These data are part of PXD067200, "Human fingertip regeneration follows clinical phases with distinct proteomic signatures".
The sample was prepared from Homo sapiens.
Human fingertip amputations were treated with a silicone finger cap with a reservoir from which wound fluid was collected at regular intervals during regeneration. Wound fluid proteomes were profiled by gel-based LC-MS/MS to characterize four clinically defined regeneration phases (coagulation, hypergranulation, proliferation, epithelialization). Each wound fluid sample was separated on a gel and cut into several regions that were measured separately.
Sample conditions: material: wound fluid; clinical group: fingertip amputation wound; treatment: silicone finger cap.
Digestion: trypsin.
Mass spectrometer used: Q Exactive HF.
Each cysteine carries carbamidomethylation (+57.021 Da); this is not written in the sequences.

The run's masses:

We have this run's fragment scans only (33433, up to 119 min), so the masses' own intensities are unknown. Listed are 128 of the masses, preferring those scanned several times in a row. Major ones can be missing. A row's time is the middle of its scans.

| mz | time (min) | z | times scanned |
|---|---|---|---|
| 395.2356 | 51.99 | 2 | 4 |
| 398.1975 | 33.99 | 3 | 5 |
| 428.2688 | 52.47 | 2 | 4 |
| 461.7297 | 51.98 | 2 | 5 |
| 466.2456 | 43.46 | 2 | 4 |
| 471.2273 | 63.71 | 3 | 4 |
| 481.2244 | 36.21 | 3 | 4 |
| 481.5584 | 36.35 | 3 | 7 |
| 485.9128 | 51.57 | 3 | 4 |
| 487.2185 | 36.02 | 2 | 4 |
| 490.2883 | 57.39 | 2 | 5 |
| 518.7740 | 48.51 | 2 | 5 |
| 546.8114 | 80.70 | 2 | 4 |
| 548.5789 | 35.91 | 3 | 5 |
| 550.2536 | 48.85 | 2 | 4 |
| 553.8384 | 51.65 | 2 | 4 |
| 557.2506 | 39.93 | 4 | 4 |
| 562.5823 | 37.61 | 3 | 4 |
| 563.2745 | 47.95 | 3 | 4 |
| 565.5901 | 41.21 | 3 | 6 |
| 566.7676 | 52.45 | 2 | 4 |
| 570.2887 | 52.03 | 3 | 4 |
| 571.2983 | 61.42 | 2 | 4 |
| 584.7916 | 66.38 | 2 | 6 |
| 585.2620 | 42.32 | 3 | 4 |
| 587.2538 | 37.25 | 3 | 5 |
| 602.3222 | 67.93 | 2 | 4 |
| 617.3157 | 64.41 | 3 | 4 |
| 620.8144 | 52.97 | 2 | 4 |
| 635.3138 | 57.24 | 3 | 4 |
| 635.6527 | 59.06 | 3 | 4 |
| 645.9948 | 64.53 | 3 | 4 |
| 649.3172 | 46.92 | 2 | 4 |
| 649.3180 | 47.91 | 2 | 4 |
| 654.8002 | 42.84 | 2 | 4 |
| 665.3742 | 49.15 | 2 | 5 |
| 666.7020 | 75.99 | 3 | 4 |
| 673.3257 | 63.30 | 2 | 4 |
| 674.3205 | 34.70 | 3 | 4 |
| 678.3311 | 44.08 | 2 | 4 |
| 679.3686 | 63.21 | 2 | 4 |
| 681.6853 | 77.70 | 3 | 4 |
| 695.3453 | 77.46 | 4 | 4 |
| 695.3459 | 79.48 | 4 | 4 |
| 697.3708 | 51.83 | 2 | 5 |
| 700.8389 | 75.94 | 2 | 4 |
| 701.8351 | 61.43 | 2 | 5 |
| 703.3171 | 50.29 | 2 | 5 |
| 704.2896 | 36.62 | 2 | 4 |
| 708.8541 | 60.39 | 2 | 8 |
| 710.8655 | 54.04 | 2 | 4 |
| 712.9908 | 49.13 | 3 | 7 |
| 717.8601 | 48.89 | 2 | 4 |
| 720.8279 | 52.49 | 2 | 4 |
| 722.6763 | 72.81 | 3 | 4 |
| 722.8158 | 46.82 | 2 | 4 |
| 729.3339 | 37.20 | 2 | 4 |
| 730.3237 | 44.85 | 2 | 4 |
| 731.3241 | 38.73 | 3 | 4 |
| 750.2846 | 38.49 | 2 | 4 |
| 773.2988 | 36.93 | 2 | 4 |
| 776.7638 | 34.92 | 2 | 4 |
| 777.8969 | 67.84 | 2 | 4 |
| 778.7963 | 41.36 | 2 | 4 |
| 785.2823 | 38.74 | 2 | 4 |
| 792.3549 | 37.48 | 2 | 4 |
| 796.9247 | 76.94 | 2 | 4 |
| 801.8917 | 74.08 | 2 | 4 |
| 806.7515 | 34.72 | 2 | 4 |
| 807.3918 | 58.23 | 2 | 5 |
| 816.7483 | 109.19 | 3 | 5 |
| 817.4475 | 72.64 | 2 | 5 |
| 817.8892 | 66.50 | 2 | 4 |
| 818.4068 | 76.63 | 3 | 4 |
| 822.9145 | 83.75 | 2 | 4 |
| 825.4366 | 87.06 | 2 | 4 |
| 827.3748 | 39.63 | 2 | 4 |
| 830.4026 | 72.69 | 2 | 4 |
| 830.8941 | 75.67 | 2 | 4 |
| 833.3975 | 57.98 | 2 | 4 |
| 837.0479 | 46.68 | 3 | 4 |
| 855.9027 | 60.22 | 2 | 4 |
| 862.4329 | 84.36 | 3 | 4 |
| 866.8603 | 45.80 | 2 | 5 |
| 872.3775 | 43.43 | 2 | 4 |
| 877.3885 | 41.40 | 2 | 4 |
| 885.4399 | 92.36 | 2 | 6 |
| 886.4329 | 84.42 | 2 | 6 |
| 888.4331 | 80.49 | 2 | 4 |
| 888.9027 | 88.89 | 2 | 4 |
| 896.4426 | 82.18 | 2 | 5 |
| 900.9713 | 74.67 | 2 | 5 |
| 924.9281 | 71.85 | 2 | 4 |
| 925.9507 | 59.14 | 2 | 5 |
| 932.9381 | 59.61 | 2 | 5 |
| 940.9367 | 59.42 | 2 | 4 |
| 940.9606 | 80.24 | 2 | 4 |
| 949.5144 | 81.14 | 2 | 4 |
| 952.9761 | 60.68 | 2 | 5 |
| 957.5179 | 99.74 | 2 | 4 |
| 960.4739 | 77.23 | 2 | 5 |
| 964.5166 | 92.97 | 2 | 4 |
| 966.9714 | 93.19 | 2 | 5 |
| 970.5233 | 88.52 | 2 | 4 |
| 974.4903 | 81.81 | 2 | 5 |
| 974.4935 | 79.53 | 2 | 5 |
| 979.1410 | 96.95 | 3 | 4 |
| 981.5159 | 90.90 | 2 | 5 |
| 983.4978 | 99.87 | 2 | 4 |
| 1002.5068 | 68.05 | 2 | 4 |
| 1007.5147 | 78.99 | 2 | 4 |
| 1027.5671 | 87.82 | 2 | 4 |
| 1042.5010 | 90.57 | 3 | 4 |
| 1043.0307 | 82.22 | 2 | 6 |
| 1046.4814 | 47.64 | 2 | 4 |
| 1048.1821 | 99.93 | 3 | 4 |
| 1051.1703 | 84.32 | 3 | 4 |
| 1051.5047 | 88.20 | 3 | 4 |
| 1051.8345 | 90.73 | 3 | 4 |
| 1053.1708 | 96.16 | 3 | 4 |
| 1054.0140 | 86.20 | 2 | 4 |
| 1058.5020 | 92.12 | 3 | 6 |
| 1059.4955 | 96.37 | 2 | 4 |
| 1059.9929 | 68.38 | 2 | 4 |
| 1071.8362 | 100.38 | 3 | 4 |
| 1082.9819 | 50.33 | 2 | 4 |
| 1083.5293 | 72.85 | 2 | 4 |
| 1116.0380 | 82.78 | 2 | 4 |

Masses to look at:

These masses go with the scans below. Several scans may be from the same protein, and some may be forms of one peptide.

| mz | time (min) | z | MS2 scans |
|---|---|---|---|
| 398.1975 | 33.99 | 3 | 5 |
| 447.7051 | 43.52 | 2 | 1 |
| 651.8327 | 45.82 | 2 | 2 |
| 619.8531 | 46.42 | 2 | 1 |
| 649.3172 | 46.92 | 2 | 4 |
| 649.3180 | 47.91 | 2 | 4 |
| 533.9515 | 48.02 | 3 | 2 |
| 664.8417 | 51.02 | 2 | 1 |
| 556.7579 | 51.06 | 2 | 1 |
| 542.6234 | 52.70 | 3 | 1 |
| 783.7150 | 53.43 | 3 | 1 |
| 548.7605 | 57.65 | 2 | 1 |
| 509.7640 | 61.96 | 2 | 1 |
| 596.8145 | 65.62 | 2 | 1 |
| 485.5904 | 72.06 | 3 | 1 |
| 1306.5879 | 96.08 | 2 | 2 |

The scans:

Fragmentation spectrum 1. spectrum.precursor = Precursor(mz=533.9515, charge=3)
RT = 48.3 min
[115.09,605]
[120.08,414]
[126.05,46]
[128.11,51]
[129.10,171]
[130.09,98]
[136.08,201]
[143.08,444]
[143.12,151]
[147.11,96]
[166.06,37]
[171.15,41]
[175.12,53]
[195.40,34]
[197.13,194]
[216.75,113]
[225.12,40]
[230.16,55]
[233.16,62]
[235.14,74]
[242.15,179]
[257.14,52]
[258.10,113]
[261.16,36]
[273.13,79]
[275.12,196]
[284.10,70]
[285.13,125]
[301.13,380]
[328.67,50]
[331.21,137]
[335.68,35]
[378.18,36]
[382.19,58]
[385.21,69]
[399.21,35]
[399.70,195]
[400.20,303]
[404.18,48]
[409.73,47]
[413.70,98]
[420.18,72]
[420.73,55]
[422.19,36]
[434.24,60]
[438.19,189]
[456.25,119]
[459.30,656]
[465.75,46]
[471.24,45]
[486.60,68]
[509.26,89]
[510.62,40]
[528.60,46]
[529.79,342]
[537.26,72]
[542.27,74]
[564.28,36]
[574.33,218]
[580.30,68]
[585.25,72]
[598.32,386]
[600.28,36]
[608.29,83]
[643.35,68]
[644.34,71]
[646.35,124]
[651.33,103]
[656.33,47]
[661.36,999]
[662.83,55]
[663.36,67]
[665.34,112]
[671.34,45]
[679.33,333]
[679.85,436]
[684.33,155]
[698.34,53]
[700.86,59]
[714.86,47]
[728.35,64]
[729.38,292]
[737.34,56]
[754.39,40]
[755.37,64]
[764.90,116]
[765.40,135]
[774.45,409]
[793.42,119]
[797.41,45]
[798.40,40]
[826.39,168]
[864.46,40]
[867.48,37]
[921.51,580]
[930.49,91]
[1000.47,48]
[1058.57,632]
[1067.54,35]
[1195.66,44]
Sequence: AAVYHHFISDGVRK, very high
Protein: Complement C3 (C3, P01024)
Peak annotations:
| m/z | ion |
|---|---|
| 147.11 | y1+ |
| 459.30 | y4+ |
| 230.16 | y4++ |
| 574.33 | y5+ |
| 661.36 | y6+ |
| 774.45 | y7+ |
| 921.51 | y8+ |
| 1058.57 | y9+ |
| 529.79 | y9++ |
| 598.32 | y10++ |
| 679.85 | y11++ |
| 729.38 | y12++ |
| 486.60 | y12+++ |
| 764.90 | y13++ |
| 143.08 | b2+ |
| 242.15 | b3+ |
| 542.27 | b5+ |
| 679.33 | b6+ |
| 413.70 | b7++ |
| 129.10 | y1-H2O+ |
| 130.09 | y1-NH3+ |
| 643.35 | y6-H2O+ |
| 644.34 | y6-NH3+ |
| 671.34 | y11-NH3++ |
| 115.09 | a2+ |
| 651.33 | a6+ |
| 233.16 | int(FI-CO) |
| 257.14 | int(HF-CO) |
| 261.16 | int(FI) |
| 273.13 | int(YH-CO) |
| 275.12 | int(HH) |
| 285.13 | int(HF) |
| 301.13 | int(YH) |
| 400.20 | int(VYH) |
| 438.19 | int(YHH) |
| 471.24 | int(AVYH) |
| 537.26 | int(VYHH) |
| 585.25 | int(YHHF) |
| 120.08 | immonium F |
| 136.08 | immonium Y |
| 765.40 | y13++ M+1 |

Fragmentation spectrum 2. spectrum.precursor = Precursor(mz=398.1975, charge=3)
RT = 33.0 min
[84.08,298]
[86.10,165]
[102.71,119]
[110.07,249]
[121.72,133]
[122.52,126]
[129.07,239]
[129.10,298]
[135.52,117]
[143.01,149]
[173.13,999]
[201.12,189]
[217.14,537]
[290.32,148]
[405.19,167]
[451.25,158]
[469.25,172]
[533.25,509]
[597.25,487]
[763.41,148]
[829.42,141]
Sequence: not identified

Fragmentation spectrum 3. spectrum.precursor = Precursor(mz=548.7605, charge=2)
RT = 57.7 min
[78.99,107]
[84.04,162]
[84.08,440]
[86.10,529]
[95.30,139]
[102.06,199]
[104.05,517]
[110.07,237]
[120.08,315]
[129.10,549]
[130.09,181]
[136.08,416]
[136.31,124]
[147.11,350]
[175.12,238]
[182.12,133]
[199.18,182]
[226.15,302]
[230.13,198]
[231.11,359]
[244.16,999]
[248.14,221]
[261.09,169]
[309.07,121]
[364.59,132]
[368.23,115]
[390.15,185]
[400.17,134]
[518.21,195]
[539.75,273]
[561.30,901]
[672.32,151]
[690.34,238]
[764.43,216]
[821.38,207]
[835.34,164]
Sequence: QFMEPGYPK, very high
Protein: Neutrophil collagenase (MMP8, P22894)
Peak annotations:
| m/z | ion |
|---|---|
| 147.11 | y1+ |
| 244.16 | y2+ |
| 561.30 | y5+ |
| 690.34 | y6+ |
| 821.38 | y7+ |
| 129.10 | y1-H2O+ |
| 130.09 | y1-NH3+ |
| 226.15 | y2-H2O+ |
| 672.32 | y6-H2O+ |
| 390.15 | b3-NH3+ |
| 518.21 | b4-H2O+ |
| 835.34 | b7-H2O+ |
| 248.14 | a2+ |
| 539.75 | prec-H2O++ |
| 261.09 | int(ME) |
| 84.04 | immonium E-H2O |
| 84.08 | immonium K-NH3 |
| 102.06 | immonium E |
| 104.05 | immonium M |
| 120.08 | immonium F |
| 136.08 | immonium Y |

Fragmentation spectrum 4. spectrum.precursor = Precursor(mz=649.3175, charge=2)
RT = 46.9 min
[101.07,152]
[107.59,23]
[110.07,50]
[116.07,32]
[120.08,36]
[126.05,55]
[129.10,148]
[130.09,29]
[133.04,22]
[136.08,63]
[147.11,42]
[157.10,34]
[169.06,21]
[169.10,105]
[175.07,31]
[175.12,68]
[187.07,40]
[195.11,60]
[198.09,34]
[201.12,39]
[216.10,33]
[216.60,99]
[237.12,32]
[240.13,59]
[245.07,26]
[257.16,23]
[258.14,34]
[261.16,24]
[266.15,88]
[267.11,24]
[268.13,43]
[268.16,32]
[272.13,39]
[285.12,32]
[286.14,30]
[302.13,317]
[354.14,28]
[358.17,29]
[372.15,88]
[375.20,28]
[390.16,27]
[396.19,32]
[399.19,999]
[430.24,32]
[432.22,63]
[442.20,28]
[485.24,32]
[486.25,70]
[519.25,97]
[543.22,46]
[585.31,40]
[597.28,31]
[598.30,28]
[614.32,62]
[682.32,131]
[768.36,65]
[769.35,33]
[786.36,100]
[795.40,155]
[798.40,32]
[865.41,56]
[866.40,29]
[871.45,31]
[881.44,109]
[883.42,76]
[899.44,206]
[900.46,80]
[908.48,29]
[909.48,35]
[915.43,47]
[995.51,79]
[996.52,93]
Sequence: EGVQKEDIPPAD, moderate
Protein: Complement C3 (C3, P01024), if the peptide is right
Peak annotations:
| m/z | ion |
|---|---|
| 302.13 | y3+ |
| 399.19 | y4+ |
| 187.07 | b2+ |
| 286.14 | b3+ |
| 786.36 | b7+ |
| 899.44 | b8+ |
| 996.52 | b9+ |
| 169.06 | b2-H2O+ |
| 268.13 | b3-H2O+ |
| 396.19 | b4-H2O+ |
| 768.36 | b7-H2O+ |
| 769.35 | b7-NH3+ |
| 881.44 | b8-H2O+ |
| 258.14 | a3+ |
| 871.45 | a8+ |
| 129.10 | int(GV-CO) |
| 157.10 | int(GV) |
| 169.10 | int(PA) |
| 195.11 | int(PP) |
| 257.16 | int(QK) |
| 266.15 | int(PPA) |
| 486.25 | int(KEDI) |
| 101.07 | immonium Q |

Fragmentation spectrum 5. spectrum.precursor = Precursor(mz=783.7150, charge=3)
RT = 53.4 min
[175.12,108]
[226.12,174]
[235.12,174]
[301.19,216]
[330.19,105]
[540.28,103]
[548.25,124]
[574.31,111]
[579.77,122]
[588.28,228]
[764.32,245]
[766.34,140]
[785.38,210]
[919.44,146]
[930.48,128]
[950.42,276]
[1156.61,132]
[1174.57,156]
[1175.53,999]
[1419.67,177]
Sequence: HPLKPDNQPFPQSVSESCPGK, high
Protein: Histidine-rich glycoprotein (HRG, P04196)
Peak annotations:
| m/z | ion |
|---|---|
| 301.19 | y3+ |
| 548.25 | y5+ |
| 764.32 | y7+ |
| 950.42 | y9+ |
| 1175.53 | y11+ |
| 588.28 | y11++ |
| 1419.67 | y13+ |
| 235.12 | b2+ |
| 930.48 | b8+ |
| 579.77 | y11-NH3++ |
| 330.19 | b3-H2O+ |
| 226.12 | int(QP) |

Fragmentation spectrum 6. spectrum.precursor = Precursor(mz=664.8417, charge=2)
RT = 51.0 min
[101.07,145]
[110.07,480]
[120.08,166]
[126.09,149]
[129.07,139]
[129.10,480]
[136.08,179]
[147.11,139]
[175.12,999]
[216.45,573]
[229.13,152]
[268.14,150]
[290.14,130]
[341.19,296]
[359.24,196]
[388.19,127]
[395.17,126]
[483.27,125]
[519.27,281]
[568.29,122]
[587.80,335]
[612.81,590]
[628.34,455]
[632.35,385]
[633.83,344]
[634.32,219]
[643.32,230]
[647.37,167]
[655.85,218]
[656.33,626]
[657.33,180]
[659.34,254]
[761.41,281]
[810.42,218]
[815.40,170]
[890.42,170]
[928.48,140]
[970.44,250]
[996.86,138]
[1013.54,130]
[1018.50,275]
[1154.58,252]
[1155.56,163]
Sequence: [Delta:H(2)C(2)]-QRQEELCLAR, moderate
Protein: Retinol-binding protein 4 (RBP4, P02753), if the peptide is right
Peak annotations:
| m/z | ion |
|---|---|
| 175.12 | y1+ |
| 359.24 | y3+ |
| 519.27 | y4+ |
| 632.35 | y5+ |
| 761.41 | y6+ |
| 890.42 | y7+ |
| 1018.50 | y8+ |
| 587.80 | y9++ |
| 568.29 | b4+ |
| 810.42 | b6+ |
| 970.44 | b7+ |
| 1154.58 | b9+ |
| 229.13 | y2-NH3+ |
| 655.85 | prec-H2O++ |
| 656.33 | prec-NH3++ |
| 101.07 | immonium Q |

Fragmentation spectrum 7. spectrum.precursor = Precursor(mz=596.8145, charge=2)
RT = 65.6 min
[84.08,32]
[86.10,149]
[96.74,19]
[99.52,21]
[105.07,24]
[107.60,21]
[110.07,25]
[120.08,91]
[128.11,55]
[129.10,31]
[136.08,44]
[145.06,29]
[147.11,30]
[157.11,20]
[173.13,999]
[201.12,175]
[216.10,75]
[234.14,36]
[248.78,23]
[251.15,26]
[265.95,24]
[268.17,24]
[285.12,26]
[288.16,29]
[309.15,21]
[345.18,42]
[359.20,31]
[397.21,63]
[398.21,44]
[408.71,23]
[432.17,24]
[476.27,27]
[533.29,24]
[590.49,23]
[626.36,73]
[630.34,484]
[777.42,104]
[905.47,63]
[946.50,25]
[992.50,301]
Sequence: SISGAFPGIESK, very high
Protein: Neutrophil collagenase (MMP8, P22894)
Peak annotations:
| m/z | ion |
|---|---|
| 147.11 | y1+ |
| 234.14 | y2+ |
| 476.27 | y4+ |
| 533.29 | y5+ |
| 630.34 | y6+ |
| 777.42 | y7+ |
| 905.47 | y9+ |
| 992.50 | y10+ |
| 201.12 | b2+ |
| 288.16 | b3+ |
| 345.18 | b4+ |
| 129.10 | y1-H2O+ |
| 398.21 | b5-H2O+ |
| 173.13 | a2+ |
| 145.06 | int(SG) |
| 216.10 | int(SGA) |
| 268.17 | int(PGI) |
| 397.21 | int(PGIE) |
| 84.08 | immonium K-NH3 |
| 86.10 | immonium L/I |
| 120.08 | immonium F |

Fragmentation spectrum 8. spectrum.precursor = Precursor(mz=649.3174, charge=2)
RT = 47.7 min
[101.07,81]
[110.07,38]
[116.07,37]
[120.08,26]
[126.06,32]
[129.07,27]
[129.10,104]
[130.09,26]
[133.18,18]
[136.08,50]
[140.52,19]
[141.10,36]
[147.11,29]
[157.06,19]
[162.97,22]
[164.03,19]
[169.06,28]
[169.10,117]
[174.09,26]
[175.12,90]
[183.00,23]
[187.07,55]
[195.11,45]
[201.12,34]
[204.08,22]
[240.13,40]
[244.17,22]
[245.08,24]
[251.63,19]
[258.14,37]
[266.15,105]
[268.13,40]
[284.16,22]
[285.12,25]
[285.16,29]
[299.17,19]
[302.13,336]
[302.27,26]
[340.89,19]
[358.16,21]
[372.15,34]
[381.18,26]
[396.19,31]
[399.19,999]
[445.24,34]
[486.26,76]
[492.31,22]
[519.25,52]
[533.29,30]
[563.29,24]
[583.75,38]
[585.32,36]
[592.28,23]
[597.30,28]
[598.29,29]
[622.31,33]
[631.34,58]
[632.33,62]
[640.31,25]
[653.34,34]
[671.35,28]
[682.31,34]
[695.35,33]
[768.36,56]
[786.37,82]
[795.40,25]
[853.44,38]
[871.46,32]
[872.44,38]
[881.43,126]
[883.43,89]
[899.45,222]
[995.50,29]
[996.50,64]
Sequence: EGVQKEDIPPAD, high
Protein: Complement C3 (C3, P01024)
Peak annotations:
| m/z | ion |
|---|---|
| 302.13 | y3+ |
| 399.19 | y4+ |
| 187.07 | b2+ |
| 786.37 | b7+ |
| 899.45 | b8+ |
| 996.50 | b9+ |
| 381.18 | y4-H2O+ |
| 169.06 | b2-H2O+ |
| 268.13 | b3-H2O+ |
| 396.19 | b4-H2O+ |
| 768.36 | b7-H2O+ |
| 881.43 | b8-H2O+ |
| 258.14 | a3+ |
| 871.46 | a8+ |
| 640.31 | prec-H2O++ |
| 141.10 | int(PA-CO) |
| 169.10 | int(PA) |
| 195.11 | int(PP) |
| 245.08 | int(ED) |
| 266.15 | int(PPA) |
| 285.16 | int(GVQ) |
| 358.16 | int(EDI) |
| 486.26 | int(KEDI) |
| 101.07 | immonium Q |

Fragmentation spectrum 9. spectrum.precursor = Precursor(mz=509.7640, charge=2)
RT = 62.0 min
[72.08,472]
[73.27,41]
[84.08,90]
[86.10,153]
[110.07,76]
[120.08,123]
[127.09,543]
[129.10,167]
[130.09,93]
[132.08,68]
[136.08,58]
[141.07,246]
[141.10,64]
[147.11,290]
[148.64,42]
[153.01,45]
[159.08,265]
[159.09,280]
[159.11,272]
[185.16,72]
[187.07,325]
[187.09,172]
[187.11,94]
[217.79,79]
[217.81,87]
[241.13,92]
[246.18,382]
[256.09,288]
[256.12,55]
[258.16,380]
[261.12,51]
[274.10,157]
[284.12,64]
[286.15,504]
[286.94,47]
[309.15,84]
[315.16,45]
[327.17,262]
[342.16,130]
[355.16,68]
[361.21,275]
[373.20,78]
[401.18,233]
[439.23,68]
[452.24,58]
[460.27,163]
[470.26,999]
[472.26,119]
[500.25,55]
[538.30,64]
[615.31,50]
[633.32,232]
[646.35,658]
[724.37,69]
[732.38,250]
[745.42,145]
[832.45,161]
Sequence: ADSVWVDVK, very high
Protein: Complement C3 (C3, P01024)
Peak annotations:
| m/z | ion |
|---|---|
| 147.11 | y1+ |
| 246.18 | y2+ |
| 361.21 | y3+ |
| 460.27 | y4+ |
| 646.35 | y5+ |
| 745.42 | y6+ |
| 832.45 | y7+ |
| 187.07 | b2+ |
| 274.10 | b3+ |
| 129.10 | y1-H2O+ |
| 130.09 | y1-NH3+ |
| 315.16 | y5-NH3++ |
| 256.09 | b3-H2O+ |
| 355.16 | b4-H2O+ |
| 159.08 | a2+ |
| 401.18 | int(WVD) |
| 72.08 | immonium V |
| 84.08 | immonium K-NH3 |
| 159.09 | immonium W |

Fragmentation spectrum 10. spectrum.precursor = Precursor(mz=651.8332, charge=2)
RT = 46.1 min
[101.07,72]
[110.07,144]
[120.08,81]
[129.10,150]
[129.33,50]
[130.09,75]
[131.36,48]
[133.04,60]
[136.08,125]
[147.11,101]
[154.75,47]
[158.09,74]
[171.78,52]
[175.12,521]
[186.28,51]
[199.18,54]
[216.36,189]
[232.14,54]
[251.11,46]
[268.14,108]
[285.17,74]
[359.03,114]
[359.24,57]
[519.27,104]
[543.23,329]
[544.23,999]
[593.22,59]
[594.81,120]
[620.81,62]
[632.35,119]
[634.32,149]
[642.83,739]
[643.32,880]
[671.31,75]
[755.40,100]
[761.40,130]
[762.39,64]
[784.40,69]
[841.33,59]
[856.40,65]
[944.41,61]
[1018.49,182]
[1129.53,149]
Sequence: QRQEELCLAR, very high
Protein: Retinol-binding protein 4 (RBP4, P02753)
Peak annotations:
| m/z | ion |
|---|---|
| 175.12 | y1+ |
| 359.24 | y3+ |
| 519.27 | y4+ |
| 632.35 | y5+ |
| 761.40 | y6+ |
| 1018.49 | y8+ |
| 285.17 | b2+ |
| 671.31 | b5+ |
| 784.40 | b6+ |
| 944.41 | b7+ |
| 158.09 | y1-NH3+ |
| 268.14 | b2-NH3+ |
| 101.07 | a1+ |
| 642.83 | prec-H2O++ |
| 643.32 | prec-NH3++ |
| 133.04 | immonium C(cam) |

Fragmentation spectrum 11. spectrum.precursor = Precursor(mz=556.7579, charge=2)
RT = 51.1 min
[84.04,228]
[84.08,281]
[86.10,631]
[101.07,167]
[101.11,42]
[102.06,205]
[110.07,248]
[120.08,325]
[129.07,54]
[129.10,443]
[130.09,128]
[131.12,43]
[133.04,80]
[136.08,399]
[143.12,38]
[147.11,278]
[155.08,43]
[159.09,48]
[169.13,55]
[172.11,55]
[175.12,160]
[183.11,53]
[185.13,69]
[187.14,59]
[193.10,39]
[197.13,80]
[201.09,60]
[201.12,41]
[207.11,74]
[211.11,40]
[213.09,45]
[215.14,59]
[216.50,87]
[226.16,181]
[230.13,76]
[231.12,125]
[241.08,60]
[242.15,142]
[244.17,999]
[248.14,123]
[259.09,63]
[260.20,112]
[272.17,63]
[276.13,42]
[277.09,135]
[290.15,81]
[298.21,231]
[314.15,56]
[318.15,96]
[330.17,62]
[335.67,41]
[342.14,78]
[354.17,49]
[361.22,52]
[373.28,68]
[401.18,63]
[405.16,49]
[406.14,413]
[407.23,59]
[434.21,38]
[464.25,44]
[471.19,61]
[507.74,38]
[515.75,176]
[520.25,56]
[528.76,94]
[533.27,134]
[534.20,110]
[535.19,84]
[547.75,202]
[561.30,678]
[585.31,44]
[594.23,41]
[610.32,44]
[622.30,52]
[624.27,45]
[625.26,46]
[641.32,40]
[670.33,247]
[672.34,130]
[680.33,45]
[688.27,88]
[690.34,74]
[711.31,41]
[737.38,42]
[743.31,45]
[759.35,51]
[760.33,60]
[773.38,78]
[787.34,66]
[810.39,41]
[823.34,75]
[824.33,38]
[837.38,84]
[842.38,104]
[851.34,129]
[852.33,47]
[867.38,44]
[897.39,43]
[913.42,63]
Against scan 3, this peptide measures about 15.99 Da heavier. Recurring here: that scan's y1+, y2+, y5+ and y6+. Moved by the same mass: scan 3's y7+ to 837.38.
Sequence: QFM[Oxidation]EPGYPK, very high
Protein: Neutrophil collagenase (MMP8, P22894)
Peak annotations:
| m/z | ion |
|---|---|
| 147.11 | y1+ |
| 244.17 | y2+ |
| 407.23 | y3+ |
| 464.25 | y4+ |
| 561.30 | y5+ |
| 690.34 | y6+ |
| 837.38 | y7+ |
| 276.13 | b2+ |
| 129.10 | y1-H2O+ |
| 130.09 | y1-NH3+ |
| 226.16 | y2-H2O+ |
| 672.34 | y6-H2O+ |
| 773.38 | y7-CH4SO+ |
| 405.16 | b3-H2O+ |
| 406.14 | b3-NH3+ |
| 534.20 | b4-H2O+ |
| 535.19 | b4-NH3+ |
| 688.27 | b6-H2O+ |
| 851.34 | b7-H2O+ |
| 852.33 | b7-NH3+ |
| 101.07 | a1+ |
| 248.14 | a2+ |
| 547.75 | prec-H2O++ |
| 318.15 | int(PGY) |
| 84.04 | immonium E-H2O |
| 84.08 | immonium K-NH3 |
| 101.11 | immonium K |
| 102.06 | immonium E |
| 120.08 | immonium F |
| 136.08 | immonium Y |

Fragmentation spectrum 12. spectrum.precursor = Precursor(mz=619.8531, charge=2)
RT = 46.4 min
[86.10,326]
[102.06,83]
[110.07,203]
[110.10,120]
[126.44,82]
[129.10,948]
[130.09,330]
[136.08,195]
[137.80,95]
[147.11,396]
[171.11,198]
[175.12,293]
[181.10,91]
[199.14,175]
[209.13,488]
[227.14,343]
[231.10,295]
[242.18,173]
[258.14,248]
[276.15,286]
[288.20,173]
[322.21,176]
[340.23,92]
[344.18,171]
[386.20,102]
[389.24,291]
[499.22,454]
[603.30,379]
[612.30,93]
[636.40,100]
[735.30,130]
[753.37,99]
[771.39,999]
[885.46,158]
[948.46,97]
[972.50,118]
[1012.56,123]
Sequence: [Delta:H(2)C(2)]-VTIKPAPETEK, high
Protein: Complement C3 (C3, P01024)
Peak annotations:
| m/z | ion |
|---|---|
| 147.11 | y1+ |
| 276.15 | y2+ |
| 603.30 | y5+ |
| 771.39 | y7+ |
| 386.20 | y7++ |
| 1012.56 | y9+ |
| 227.14 | b2+ |
| 340.23 | b3+ |
| 636.40 | b6+ |
| 129.10 | y1-H2O+ |
| 130.09 | y1-NH3+ |
| 258.14 | y2-H2O+ |
| 753.37 | y7-H2O+ |
| 209.13 | b2-H2O+ |
| 322.21 | b3-H2O+ |
| 199.14 | a2+ |
| 231.10 | int(ET) |
| 242.18 | int(IK) |
| 86.10 | immonium L/I |
| 102.06 | immonium E |

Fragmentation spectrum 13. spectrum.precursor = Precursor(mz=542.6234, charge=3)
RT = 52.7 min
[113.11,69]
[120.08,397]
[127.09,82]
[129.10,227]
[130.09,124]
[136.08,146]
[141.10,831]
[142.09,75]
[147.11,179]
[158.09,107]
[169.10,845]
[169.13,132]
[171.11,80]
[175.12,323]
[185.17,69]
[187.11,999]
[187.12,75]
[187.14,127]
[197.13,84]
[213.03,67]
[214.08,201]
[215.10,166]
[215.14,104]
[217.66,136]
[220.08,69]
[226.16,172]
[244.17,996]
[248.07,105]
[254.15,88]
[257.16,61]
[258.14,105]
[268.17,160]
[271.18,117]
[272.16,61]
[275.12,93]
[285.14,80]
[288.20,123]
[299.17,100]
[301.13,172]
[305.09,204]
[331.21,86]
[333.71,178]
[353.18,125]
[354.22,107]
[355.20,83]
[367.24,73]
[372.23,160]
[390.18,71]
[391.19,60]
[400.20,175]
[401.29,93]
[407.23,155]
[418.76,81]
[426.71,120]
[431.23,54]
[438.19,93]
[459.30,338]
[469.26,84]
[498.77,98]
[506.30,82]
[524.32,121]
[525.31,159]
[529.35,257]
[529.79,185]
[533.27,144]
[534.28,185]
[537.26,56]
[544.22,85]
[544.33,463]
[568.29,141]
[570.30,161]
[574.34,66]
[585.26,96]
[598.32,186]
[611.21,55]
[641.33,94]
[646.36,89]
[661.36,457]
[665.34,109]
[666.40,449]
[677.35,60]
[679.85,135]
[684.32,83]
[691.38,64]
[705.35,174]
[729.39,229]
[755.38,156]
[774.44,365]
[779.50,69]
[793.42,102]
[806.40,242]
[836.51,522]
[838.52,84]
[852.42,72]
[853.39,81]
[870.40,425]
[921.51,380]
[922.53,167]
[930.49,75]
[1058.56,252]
Relative to scan 1, this peptide measures about 26.02 Da heavier. Shared peaks include scan 1's y6+, y7+, y8+, y9+, y9++, y10++, y11++ and y12++. Shifted by that mass, divided by the ion's charge: scan 1's b2+ to 169.10, b3+ to 268.17, b5+ to 568.29, b6+ to 705.35, b7++ to 426.71.
Sequence: [Delta:H(2)C(2)]-AAVYHHFISDGVRK, high
Protein: Complement C3 (C3, P01024)
Peak annotations:
| m/z | ion |
|---|---|
| 147.11 | y1+ |
| 459.30 | y4+ |
| 574.34 | y5+ |
| 661.36 | y6+ |
| 774.44 | y7+ |
| 921.51 | y8+ |
| 1058.56 | y9+ |
| 529.79 | y9++ |
| 598.32 | y10++ |
| 679.85 | y11++ |
| 729.39 | y12++ |
| 169.10 | b2+ |
| 268.17 | b3+ |
| 431.23 | b4+ |
| 568.29 | b5+ |
| 705.35 | b6+ |
| 353.18 | b6++ |
| 852.42 | b7+ |
| 426.71 | b7++ |
| 129.10 | y1-H2O+ |
| 130.09 | y1-NH3+ |
| 141.10 | a2+ |
| 677.35 | a6+ |
| 400.20 | int(VYH) |
| 438.19 | int(YHH) |
| 537.26 | int(VYHH) |
| 585.26 | int(YHHF) |
| 120.08 | immonium F |
| 136.08 | immonium Y |

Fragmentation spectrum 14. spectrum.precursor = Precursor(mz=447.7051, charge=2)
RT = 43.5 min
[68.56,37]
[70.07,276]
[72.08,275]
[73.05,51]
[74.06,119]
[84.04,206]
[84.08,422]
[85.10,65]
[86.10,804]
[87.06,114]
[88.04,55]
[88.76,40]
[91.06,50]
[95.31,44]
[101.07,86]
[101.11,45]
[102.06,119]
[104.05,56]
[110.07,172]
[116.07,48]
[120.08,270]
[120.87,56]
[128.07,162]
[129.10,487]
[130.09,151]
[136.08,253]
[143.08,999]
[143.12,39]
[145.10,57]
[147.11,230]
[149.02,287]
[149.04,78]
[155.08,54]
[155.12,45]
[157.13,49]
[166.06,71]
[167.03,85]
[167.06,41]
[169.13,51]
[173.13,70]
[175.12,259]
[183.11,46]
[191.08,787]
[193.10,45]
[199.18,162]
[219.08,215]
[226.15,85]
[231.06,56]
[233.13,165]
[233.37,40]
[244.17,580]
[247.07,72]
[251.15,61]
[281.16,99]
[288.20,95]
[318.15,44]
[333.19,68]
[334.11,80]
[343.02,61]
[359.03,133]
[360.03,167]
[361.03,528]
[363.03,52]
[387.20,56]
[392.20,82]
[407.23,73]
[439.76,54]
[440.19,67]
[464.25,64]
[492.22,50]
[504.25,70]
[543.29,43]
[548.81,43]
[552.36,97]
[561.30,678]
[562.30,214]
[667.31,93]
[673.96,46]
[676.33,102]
Sequence: SMDPGYPK, very high
Protein: Interstitial collagenase (MMP1, P03956)
Peak annotations:
| m/z | ion |
|---|---|
| 147.11 | y1+ |
| 244.17 | y2+ |
| 407.23 | y3+ |
| 464.25 | y4+ |
| 561.30 | y5+ |
| 281.16 | y5++ |
| 676.33 | y6+ |
| 219.08 | b2+ |
| 334.11 | b3+ |
| 129.10 | y1-H2O+ |
| 130.09 | y1-NH3+ |
| 226.15 | y2-H2O+ |
| 191.08 | a2+ |
| 318.15 | int(PGY) |
| 70.07 | immonium P |
| 84.08 | immonium K-NH3 |
| 88.04 | immonium D |
| 101.11 | immonium K |
| 104.05 | immonium M |
| 136.08 | immonium Y |

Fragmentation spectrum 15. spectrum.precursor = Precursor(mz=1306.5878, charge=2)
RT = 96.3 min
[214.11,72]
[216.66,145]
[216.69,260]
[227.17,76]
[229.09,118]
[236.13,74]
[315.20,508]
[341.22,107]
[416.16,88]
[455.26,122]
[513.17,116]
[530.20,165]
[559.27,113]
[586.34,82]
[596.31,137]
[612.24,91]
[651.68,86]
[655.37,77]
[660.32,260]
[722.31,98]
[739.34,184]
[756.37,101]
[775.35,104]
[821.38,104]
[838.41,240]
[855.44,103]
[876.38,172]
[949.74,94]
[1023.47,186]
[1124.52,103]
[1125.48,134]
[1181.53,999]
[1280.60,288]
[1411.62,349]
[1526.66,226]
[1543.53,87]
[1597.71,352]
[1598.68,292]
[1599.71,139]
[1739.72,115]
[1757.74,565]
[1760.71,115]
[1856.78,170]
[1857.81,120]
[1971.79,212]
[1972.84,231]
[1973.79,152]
Sequence: LLNNWDVCADMVGTFTDTEDPAK, very high
Protein: Retinol-binding protein 4 (RBP4, P02753)
Peak annotations:
| m/z | ion |
|---|---|
| 315.20 | y3+ |
| 559.27 | y5+ |
| 660.32 | y6+ |
| 775.35 | y7+ |
| 876.38 | y8+ |
| 1023.47 | y9+ |
| 1124.52 | y10+ |
| 1181.53 | y11+ |
| 1280.60 | y12+ |
| 1411.62 | y13+ |
| 1526.66 | y14+ |
| 1597.71 | y15+ |
| 1757.74 | y16+ |
| 1856.78 | y17+ |
| 227.17 | b2+ |
| 341.22 | b3+ |
| 455.26 | b4+ |
| 756.37 | b6+ |
| 855.44 | b7+ |
| 1739.72 | y16-H2O+ |
| 739.34 | b6-NH3+ |
| 838.41 | b7-NH3+ |
| 229.09 | int(NN) |
| 530.20 | int(NNWD) |

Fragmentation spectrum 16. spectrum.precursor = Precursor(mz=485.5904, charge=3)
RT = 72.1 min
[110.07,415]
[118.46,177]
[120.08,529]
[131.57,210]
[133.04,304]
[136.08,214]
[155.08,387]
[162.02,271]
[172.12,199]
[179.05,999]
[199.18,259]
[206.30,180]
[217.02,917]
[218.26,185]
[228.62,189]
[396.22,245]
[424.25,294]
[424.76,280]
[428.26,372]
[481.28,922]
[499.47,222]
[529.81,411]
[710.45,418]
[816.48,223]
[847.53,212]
Sequence: VRVELLHNPAFC, moderate
Protein: Complement C3 (C3, P01024), if the peptide is right
Peak annotations:
| m/z | ion |
|---|---|
| 179.05 | y1+ |
| 710.45 | b6+ |
| 847.53 | b7+ |
| 424.25 | b7++ |
| 481.28 | b8++ |
| 529.81 | b9++ |
| 120.08 | b2-NH3++ |
| 110.07 | immonium H |
| 133.04 | immonium C(cam) |

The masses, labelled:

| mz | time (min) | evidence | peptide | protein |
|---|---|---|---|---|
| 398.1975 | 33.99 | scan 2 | no label | - |
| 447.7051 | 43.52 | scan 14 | SMDPGYPK | MMP1 |
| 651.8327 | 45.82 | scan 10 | QRQEELCLAR | RBP4 |
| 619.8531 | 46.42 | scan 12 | [Delta:H(2)C(2)]-VTIKPAPETEK | C3 |
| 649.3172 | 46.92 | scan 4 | EGVQKEDIPPAD (uncertain) | C3, if the peptide is right |
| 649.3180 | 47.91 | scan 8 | EGVQKEDIPPAD | C3 |
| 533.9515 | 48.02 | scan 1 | AAVYHHFISDGVRK | C3 |
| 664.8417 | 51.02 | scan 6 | [Delta:H(2)C(2)]-QRQEELCLAR (uncertain) | RBP4, if the peptide is right |
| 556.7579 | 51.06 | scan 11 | QFM[Oxidation]EPGYPK | MMP8 |
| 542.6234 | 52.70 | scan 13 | [Delta:H(2)C(2)]-AAVYHHFISDGVRK | C3 |
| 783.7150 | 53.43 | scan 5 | HPLKPDNQPFPQSVSESCPGK | HRG |
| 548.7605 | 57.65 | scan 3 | QFMEPGYPK | MMP8 |
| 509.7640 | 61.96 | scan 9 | ADSVWVDVK | C3 |
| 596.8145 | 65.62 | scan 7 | SISGAFPGIESK | MMP8 |
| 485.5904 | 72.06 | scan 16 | VRVELLHNPAFC (uncertain) | C3, if the peptide is right |
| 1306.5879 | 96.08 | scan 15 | LLNNWDVCADMVGTFTDTEDPAK | RBP4 |

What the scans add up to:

- Scans 1, 8, 9, 12 and 13: 4 peptides of Complement C3 (C3, P01024). These scans cover residues 548-556, 914-927, 955-966 and 1365-1375 of its 1663 residues. Scans 4 and 16 may belong here too.
- Scans 3, 7 and 11: 2 peptides of Neutrophil collagenase (MMP8, P22894). These scans cover residues 403-423 of its 467 residues.
- Scans 10 and 15: 2 peptides of Retinol-binding protein 4 (RBP4, P02753). These scans cover residues 81-103 and 172-181 of its 201 residues. Scan 6 may belong here too.